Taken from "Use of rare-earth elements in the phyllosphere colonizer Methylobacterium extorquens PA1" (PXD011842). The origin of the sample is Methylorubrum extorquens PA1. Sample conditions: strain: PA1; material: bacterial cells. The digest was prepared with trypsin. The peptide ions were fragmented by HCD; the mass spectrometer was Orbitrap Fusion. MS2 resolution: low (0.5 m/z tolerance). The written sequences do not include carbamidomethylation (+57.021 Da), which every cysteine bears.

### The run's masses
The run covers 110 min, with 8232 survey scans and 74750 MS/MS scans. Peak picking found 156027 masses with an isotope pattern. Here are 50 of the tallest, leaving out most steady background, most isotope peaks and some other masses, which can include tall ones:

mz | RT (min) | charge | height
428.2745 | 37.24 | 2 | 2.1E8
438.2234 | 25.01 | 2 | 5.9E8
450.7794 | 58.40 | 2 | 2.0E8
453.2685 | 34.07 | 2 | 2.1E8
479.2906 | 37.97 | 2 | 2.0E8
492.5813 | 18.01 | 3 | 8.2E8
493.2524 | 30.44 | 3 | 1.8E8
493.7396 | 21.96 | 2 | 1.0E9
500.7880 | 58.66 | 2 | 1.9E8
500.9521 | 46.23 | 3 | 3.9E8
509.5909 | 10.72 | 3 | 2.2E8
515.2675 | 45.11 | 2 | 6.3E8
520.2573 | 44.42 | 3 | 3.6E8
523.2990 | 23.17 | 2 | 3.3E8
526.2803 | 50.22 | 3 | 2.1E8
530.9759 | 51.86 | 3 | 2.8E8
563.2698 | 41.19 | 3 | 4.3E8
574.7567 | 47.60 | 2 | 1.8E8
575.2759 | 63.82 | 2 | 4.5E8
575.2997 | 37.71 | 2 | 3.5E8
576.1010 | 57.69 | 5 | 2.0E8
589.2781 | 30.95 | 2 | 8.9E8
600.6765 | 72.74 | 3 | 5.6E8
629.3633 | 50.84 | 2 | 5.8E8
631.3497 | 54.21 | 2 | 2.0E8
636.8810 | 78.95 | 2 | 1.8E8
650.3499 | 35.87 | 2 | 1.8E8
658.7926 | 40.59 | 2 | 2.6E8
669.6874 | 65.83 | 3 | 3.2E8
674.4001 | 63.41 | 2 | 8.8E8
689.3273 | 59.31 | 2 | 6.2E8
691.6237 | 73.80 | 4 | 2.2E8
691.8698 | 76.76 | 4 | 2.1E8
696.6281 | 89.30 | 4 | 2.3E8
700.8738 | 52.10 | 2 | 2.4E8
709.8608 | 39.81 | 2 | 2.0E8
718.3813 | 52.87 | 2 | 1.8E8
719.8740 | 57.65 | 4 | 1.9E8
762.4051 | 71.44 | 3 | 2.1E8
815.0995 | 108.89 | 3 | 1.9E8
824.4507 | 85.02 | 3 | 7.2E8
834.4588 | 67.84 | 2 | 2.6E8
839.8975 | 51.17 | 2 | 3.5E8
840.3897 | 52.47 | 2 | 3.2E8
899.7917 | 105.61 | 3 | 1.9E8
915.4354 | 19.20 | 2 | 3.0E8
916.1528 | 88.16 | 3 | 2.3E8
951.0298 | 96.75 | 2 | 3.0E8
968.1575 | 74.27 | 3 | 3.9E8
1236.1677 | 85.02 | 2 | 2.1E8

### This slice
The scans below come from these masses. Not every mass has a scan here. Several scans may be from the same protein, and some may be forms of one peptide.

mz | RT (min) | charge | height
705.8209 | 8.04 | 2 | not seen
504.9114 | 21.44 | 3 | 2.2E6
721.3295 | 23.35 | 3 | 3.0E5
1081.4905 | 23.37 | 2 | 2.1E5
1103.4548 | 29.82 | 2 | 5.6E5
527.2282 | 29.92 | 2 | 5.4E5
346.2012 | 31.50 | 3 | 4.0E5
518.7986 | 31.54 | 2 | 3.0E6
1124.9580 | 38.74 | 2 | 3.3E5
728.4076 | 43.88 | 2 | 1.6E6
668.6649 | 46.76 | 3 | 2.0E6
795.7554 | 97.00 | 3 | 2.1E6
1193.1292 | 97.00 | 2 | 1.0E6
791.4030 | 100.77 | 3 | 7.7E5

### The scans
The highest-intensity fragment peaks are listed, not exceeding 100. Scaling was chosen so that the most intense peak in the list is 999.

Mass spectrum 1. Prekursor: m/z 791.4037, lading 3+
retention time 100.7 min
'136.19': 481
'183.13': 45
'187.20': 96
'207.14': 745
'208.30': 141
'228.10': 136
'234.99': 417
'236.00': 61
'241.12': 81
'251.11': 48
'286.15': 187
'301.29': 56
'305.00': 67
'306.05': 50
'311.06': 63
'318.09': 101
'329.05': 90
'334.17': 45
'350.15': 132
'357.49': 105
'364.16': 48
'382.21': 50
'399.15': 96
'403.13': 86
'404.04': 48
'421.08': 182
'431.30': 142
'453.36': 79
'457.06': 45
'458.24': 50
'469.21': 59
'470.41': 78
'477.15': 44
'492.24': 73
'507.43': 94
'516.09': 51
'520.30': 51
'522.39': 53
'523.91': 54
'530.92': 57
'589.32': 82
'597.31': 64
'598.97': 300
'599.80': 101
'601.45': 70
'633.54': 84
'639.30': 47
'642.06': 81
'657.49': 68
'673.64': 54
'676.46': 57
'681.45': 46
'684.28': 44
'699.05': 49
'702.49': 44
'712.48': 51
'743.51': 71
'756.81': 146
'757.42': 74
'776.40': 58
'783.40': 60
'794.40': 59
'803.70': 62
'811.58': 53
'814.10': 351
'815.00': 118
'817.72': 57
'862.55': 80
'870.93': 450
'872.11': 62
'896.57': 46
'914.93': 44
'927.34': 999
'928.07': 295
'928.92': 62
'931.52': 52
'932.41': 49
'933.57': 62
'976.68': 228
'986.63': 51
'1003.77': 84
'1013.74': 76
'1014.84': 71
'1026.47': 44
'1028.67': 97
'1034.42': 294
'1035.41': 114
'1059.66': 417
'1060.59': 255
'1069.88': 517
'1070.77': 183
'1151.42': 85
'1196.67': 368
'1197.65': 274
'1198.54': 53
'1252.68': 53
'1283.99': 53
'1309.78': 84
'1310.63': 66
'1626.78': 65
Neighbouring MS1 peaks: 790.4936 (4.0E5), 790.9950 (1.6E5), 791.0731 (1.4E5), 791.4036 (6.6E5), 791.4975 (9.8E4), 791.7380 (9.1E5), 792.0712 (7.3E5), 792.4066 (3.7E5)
Ranking:
1) AYADVLIDAMIHGASNEALLER [confident]
Protein: DUF1476 family protein (KEC54_06430, A0A1P8QJS1, Methylorubrum extorquens)
Ion assignments:
y5+ 601.45
y5++ 301.29
y8+ 931.52
y10+ 1059.66
y11+ 1196.67
y11++ 598.97
y12+ 1309.78
y14++ 756.81
y15+ 1626.78
y15++ 814.10
y16++ 870.93
y17++ 927.34
y18++ 976.68
y19++ 1034.42
y20++ 1069.88
y21++ 1151.42
b2+ 234.99
b4+ 421.08
b5+ 520.30
b6+ 633.54
b12++ 657.49
y2-H2O+ 286.15
y3-H2O+ 399.15
b4-H2O+ 403.13
a2+ 207.14
b8++ or y12-H2O+++ 431.30
imm(Y) 136.19
y10+ isotope 1060.59
y11+ isotope 1197.65
y12+ isotope 1310.63

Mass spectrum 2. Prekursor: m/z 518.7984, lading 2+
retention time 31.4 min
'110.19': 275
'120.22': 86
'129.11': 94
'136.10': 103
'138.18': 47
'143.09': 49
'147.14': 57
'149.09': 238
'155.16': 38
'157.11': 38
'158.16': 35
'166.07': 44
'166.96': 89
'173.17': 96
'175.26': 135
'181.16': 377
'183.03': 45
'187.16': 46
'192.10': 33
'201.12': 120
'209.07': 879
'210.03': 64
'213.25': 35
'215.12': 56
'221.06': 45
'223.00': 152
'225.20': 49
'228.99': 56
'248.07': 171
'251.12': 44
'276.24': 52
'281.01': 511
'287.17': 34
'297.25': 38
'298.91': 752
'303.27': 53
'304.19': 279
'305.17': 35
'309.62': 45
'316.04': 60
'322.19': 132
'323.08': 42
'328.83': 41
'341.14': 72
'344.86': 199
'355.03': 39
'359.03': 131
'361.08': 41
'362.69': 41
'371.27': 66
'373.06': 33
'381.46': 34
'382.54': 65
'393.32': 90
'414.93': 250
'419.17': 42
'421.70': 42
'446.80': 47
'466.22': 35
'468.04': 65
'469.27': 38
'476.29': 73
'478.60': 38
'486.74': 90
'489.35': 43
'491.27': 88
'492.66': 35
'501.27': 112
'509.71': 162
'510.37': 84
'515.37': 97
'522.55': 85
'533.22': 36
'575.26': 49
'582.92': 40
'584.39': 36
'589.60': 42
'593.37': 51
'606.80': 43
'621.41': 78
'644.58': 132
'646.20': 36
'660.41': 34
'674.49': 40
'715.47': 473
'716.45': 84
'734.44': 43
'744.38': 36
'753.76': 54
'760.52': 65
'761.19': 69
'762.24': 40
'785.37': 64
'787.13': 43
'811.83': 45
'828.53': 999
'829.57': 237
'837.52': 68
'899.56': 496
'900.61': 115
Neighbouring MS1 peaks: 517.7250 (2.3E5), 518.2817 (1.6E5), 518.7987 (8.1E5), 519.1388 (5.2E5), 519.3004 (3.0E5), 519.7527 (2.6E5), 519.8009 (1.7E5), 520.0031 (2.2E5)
Ranking:
1) HALAEVLQR [confident]
Protein: Ribosome-binding factor A (rbfA, A9W681, Methylorubrum extorquens)
Ion assignments:
y1+ 175.26
y2+ 303.27
y4+ 515.37
y6+ 715.47
y7+ 828.53
y7++ 414.93
y8+ 899.56
b2+ 209.07
b3+ 322.19
b4+ 393.32
b6+ 621.41
b7+ 734.44
y1-H2O+ 157.11
b3-H2O+ 304.19
a2+ 181.16
p-H2O++ 509.71
y7+ isotope 829.57
y8+ isotope 900.61

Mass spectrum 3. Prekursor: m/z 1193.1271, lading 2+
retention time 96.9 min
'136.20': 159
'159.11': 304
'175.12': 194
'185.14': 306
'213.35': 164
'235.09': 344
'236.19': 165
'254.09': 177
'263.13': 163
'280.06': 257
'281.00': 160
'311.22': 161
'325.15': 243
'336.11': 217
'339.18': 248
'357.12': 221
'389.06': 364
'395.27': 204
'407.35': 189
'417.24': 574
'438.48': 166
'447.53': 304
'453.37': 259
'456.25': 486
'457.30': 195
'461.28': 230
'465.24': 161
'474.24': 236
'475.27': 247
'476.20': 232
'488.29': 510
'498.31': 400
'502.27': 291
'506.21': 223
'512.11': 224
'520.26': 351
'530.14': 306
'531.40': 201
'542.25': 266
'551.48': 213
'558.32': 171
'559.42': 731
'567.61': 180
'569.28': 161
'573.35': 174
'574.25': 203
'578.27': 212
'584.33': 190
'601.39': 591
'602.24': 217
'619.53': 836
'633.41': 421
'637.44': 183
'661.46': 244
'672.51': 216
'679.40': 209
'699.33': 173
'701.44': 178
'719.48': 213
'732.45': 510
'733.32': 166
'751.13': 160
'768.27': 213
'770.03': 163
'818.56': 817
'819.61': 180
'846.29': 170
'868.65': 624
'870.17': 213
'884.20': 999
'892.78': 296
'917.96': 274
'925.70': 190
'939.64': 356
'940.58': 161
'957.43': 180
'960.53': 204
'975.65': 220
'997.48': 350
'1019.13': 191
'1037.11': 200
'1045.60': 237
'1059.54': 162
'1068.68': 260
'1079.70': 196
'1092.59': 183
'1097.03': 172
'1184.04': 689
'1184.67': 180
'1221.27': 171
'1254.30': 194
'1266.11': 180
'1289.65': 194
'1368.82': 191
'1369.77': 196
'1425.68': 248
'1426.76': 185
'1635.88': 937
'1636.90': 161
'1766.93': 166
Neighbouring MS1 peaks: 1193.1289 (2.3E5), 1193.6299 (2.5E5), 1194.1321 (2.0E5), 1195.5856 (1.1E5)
Ranking:
1) LATAYVMPLGGQDEAPVIAALER [confident]
Protein: Ribosome-binding factor A (rbfA, A9W681, Methylorubrum extorquens)
Ion assignments:
y1+ 175.12
y3+ 417.24
y4+ 488.29
y5+ 559.42
y6+ 672.51
y8+ 868.65
y9+ 939.64
y10+ 1068.68
y13+ 1368.82
y14+ 1425.68
y15++ 770.03
y16+ 1635.88
y16++ 818.56
y17+ 1766.93
y17++ 884.20
b2+ 185.14
b4+ 357.12
b5+ 520.26
b6+ 619.53
b9+ 960.53
y5-NH3+ 542.25
b4-H2O+ 339.18
b5-H2O+ 502.27
b6-H2O+ 601.39
b7-H2O+ 732.45
p-H2O++ 1184.04
imm(Y) 136.20
b6-H2O+ isotope 602.24
b7-H2O+ isotope 733.32
y9+ isotope 940.58
y13+ isotope 1369.77
y14+ isotope 1426.76
y16+ isotope 1636.90

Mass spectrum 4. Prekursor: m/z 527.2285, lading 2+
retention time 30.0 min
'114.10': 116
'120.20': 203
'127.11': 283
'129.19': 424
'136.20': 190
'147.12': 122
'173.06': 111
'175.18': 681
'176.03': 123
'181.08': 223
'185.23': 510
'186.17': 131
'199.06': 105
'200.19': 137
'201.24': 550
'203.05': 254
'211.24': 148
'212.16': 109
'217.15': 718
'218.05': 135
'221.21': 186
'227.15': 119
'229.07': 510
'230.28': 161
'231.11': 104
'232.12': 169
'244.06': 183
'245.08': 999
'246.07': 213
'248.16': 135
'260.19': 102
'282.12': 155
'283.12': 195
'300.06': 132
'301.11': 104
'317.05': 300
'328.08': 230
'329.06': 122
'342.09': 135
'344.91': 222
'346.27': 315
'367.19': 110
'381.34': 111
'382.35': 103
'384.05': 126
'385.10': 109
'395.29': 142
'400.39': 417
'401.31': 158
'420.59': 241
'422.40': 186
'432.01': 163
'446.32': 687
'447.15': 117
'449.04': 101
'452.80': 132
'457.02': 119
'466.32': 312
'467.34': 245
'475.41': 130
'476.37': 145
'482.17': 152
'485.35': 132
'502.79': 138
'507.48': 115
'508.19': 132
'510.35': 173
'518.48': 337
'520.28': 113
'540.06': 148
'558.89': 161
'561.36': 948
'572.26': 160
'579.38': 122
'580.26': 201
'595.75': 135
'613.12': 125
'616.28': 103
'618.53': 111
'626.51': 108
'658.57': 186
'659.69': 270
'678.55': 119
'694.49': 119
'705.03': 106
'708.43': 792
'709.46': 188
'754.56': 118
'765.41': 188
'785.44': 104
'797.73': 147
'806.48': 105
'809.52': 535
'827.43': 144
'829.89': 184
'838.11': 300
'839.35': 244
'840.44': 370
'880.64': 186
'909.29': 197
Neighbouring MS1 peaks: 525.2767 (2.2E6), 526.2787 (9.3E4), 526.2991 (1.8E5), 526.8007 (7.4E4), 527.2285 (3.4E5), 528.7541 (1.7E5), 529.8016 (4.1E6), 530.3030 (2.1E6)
Ranking:
1) DETFDEAAR [confident]
Protein: Ribosome-binding factor A (rbfA, A9W681, Methylorubrum extorquens)
Ion assignments:
y1+ 175.18
y4+ 446.32
y5+ 561.36
y6+ 708.43
y7+ 809.52
b2+ 245.08
b3+ 346.27
b2-H2O+ 227.15
a2+ 217.15
p-H2O++ 518.48
imm(F) 120.20
y4+ isotope 447.15
y6+ isotope 709.46

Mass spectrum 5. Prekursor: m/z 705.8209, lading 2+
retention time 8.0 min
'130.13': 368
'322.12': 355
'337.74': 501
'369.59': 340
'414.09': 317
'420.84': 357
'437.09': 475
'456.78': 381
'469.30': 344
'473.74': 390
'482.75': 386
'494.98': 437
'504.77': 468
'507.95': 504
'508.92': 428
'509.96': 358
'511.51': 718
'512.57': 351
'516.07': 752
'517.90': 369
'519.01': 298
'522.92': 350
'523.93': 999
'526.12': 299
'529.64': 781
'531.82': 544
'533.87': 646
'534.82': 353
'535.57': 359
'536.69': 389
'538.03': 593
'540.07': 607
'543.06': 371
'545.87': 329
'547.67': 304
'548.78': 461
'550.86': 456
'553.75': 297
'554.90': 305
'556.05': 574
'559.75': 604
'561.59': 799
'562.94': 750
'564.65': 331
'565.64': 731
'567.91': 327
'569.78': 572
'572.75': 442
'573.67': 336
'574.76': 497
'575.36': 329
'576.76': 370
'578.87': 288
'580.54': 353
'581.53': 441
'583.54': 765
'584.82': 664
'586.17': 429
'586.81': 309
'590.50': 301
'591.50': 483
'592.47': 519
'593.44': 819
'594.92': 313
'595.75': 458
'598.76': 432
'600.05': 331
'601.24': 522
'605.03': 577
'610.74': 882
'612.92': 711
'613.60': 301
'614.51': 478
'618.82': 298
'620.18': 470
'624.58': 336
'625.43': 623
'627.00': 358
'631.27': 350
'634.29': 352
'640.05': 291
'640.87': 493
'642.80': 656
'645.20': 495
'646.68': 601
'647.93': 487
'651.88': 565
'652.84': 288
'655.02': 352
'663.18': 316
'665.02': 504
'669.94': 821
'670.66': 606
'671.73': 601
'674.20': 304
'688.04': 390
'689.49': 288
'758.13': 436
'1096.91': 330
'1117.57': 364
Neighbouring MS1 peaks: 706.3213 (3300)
Ranking: no confident match

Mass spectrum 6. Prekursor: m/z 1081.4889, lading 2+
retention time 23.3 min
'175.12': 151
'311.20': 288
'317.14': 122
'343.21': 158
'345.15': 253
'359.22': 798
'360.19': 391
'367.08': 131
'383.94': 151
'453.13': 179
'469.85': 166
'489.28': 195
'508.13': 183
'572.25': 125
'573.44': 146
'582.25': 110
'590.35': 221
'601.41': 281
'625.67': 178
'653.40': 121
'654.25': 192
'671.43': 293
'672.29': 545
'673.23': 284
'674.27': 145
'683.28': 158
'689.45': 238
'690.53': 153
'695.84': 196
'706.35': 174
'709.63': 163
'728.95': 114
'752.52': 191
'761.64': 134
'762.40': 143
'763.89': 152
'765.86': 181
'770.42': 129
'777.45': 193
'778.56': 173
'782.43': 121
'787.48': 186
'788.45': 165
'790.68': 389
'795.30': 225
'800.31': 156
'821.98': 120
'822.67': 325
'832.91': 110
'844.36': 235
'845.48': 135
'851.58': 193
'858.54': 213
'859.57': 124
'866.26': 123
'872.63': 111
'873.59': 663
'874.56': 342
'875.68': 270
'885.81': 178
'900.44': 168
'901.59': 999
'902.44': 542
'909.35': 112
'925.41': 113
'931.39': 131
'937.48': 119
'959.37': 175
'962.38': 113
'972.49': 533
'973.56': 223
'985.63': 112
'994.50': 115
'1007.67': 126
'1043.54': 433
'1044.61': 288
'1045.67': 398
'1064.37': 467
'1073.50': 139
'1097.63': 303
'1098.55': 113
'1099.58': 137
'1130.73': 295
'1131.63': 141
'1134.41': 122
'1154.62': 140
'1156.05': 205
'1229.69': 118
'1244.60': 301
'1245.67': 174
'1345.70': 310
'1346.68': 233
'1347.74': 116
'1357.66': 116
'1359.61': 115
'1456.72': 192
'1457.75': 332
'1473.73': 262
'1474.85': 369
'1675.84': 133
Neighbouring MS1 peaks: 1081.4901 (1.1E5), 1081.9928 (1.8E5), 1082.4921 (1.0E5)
Ranking:
1) GSTGADTVQTNSAAGGN(deam)ANQPSR [probable]
2) GSTGADTVQTNSAAGGNANQ(deam)PSR [unlikely]
3) GSTGADTVQTNSAAGGNAN(deam)QPSR [unlikely]
Protein: Lipoprotein (BK022_06025, A0A1S1P8N2, Methylorubrum extorquens)
Ion assignments, taking the likeliest candidate:
y1+ 175.12
y3+ 359.22
y5+ 601.41
y6+ 672.29
y7+ 787.48
y8+ 844.36
y9+ 901.59
y10+ 972.49
y11+ 1043.54
y12+ 1130.73
y13+ 1244.60
y14+ 1345.70
y15+ 1473.73
b6+ 489.28
b7+ 590.35
b8+ 689.45
b19+ 1675.84
y7-NH3+ 770.42
y15-NH3+ 1456.72
b7-H2O+ 572.25
b8-H2O+ 671.43
b9-NH3+ 800.31
b10-H2O+ 900.44
b16-H2O+ 1357.66
y6+ isotope 673.23
y8+ isotope 845.48
y9+ isotope 902.44
y10+ isotope 973.56
y11+ isotope 1044.61
y12+ isotope 1131.63
y13+ isotope 1245.67
y14+ isotope 1346.68

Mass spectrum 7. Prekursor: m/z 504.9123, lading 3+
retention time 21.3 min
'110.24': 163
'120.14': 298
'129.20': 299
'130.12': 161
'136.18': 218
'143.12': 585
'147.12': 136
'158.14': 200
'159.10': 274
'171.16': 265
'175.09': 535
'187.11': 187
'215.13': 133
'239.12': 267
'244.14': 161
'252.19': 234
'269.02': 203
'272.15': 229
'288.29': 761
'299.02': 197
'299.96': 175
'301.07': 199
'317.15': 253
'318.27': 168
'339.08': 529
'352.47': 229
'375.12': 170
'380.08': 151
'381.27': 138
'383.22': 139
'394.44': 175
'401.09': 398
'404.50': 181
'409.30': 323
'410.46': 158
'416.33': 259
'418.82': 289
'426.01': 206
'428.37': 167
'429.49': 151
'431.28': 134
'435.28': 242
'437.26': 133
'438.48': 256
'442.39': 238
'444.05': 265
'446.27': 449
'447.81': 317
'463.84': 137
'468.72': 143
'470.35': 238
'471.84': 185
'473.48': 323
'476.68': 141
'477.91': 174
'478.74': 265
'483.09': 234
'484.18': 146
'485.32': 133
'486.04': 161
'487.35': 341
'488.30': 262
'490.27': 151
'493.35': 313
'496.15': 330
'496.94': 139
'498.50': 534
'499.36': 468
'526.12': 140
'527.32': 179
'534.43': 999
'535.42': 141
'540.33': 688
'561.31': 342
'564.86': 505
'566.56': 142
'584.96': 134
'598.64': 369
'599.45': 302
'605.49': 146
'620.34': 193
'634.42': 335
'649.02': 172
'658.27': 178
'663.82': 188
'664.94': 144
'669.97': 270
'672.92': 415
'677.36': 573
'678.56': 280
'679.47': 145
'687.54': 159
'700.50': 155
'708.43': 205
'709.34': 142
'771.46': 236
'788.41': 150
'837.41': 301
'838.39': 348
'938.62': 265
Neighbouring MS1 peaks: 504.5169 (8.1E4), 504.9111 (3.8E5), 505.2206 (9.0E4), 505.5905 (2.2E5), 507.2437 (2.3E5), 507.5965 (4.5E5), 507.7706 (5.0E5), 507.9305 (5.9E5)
Against scan 4, the neutral mass is about 459.27 Da heavier. Shared peaks include that scan's y1+, y4+, y5+ and y6+.
Ranking:
1) FRRDETFDEAAR [confident]
Protein: Ribosome-binding factor A (rbfA, A9W681, Methylorubrum extorquens)
Ion assignments:
y1+ 175.09
y3+ 317.15
y4+ 446.27
y5+ 561.31
y6+ 708.43
y9++ 527.32
y10++ 605.49
b4++ 288.29
b7++ 476.68
b8++ 534.43
b9++ 598.64
b10++ 634.42
b11++ 669.97
imm(F) 120.14

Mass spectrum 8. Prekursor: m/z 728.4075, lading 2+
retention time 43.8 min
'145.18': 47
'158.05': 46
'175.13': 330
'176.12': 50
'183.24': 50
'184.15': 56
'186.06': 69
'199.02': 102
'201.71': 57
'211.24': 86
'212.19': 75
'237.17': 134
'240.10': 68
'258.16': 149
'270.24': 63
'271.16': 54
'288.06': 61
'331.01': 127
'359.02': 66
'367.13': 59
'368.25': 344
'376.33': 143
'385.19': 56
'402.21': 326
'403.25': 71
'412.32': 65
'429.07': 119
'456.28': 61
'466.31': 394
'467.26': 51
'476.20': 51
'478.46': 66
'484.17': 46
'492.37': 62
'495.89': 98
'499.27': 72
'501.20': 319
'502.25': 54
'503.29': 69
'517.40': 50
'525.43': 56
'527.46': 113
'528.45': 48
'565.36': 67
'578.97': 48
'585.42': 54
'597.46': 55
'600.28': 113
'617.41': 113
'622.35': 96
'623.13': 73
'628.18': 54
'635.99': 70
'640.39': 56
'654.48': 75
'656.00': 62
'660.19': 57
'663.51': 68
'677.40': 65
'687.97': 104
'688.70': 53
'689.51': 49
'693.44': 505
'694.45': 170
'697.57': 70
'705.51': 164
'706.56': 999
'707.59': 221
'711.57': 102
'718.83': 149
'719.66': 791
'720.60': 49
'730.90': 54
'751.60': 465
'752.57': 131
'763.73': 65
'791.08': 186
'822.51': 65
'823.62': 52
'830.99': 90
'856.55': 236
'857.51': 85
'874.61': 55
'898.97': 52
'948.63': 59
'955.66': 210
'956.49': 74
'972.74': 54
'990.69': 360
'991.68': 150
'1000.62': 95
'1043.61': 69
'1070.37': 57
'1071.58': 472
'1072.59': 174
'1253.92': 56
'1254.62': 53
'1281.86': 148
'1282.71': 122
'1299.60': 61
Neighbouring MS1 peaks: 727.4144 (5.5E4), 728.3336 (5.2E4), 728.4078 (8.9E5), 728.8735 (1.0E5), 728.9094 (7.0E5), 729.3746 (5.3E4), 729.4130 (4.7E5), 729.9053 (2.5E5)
Ranking: no peptide assigned

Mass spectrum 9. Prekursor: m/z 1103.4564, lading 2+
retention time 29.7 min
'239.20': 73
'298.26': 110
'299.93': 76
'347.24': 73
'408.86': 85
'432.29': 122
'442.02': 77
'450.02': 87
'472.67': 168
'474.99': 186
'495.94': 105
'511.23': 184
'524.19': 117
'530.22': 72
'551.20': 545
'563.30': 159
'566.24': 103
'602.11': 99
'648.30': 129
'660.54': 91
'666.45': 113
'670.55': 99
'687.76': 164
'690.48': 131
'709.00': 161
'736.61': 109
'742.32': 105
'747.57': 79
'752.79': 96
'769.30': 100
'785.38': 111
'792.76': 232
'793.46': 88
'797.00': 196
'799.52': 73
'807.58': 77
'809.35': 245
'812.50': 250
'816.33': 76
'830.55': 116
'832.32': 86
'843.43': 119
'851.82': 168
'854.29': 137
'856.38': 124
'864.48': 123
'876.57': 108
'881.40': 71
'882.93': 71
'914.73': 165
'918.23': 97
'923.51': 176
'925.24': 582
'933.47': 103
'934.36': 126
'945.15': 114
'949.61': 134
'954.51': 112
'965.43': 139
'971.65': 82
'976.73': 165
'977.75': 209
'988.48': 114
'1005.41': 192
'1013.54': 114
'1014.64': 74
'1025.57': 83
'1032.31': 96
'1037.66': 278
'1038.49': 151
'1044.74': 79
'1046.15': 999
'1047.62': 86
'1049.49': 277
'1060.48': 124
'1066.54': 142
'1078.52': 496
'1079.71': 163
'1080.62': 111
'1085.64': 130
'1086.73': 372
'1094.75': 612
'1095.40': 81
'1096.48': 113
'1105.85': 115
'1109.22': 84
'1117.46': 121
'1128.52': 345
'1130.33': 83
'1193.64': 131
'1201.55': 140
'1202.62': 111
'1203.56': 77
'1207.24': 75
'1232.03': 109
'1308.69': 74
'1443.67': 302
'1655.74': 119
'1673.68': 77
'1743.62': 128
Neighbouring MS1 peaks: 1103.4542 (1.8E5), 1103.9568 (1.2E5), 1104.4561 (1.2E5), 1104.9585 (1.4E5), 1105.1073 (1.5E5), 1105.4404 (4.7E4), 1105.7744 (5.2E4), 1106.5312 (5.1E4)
Ranking:
1) DLESAPREDDEGEPDSSSRD [confident]
Protein: Ribosome-binding factor A (rbfA, A9W681, Methylorubrum extorquens)
Ion assignments:
y5+ 551.20
y6+ 666.45
y9+ 949.61
y10+ 1078.52
y11+ 1193.64
y12+ 1308.69
y17++ 925.24
y19++ 1046.15
b7+ 769.30
b9+ 1013.54
b10+ 1128.52
b13+ 1443.67
b15+ 1655.74
y6-H2O+ 648.30
y10-H2O+ 1060.48
y15-NH3+ 1673.68
p-H2O++ 1094.75
b9+ isotope 1014.64
y10+ isotope 1079.71

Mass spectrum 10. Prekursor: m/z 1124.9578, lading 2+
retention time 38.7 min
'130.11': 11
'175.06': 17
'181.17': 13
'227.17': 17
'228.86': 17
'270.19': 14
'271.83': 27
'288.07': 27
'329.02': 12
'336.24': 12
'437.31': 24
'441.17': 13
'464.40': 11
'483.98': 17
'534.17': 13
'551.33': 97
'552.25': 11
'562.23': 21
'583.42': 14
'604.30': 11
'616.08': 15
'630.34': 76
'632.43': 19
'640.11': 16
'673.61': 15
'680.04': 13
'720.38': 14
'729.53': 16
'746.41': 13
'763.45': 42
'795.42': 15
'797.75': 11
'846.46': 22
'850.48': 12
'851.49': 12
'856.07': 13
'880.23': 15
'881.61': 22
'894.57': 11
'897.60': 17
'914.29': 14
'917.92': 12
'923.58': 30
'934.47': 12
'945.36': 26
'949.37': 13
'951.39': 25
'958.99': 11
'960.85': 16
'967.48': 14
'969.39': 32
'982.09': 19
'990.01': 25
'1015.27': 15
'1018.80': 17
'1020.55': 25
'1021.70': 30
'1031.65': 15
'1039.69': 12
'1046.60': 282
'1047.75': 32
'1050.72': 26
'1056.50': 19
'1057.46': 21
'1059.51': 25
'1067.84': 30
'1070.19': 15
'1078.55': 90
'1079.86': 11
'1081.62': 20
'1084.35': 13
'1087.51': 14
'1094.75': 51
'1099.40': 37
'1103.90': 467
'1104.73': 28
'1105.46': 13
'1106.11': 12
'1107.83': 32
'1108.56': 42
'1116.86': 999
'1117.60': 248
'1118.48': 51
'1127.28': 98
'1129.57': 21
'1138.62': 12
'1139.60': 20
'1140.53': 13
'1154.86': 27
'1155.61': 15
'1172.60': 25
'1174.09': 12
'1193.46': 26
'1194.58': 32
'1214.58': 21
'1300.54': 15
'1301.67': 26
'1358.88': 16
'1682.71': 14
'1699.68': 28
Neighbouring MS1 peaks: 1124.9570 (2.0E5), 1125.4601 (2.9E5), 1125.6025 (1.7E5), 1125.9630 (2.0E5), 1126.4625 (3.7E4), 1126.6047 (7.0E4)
Ranking: none found

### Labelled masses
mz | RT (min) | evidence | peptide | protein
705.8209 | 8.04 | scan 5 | unknown | -
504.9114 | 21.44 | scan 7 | FRRDETFDEAAR | rbfA
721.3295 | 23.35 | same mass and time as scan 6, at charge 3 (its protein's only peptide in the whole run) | GSTGADTVQTNSAAGGN(deam)ANQPSR (site uncertain) | Lipoprotein (A0A1S1P8N2) (rests on one peptide)
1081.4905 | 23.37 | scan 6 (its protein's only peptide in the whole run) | GSTGADTVQTNSAAGGN(deam)ANQPSR (site uncertain) | Lipoprotein (A0A1S1P8N2) (rests on one peptide)
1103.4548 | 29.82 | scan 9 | DLESAPREDDEGEPDSSSRD | rbfA
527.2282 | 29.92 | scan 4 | DETFDEAAR | rbfA
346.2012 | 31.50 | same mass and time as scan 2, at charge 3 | HALAEVLQR | rbfA
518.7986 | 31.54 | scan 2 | HALAEVLQR | rbfA
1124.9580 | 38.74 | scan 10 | unknown | -
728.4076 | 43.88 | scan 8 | unknown | -
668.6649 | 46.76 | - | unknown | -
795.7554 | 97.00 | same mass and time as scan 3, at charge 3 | LATAYVMPLGGQDEAPVIAALER | rbfA
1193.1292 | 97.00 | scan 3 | LATAYVMPLGGQDEAPVIAALER | rbfA
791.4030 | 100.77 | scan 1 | AYADVLIDAMIHGASNEALLER | DUF1476 family protein (A0A1P8QJS1)

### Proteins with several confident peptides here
- Scans 2, 3, 4, 7 and 9: 5 peptides of Ribosome-binding factor A (rbfA, A9W681, Methylorubrum extorquens). These scans cover residues 23-31, 57-79, 102-113 and 126-145 of its 145 residues.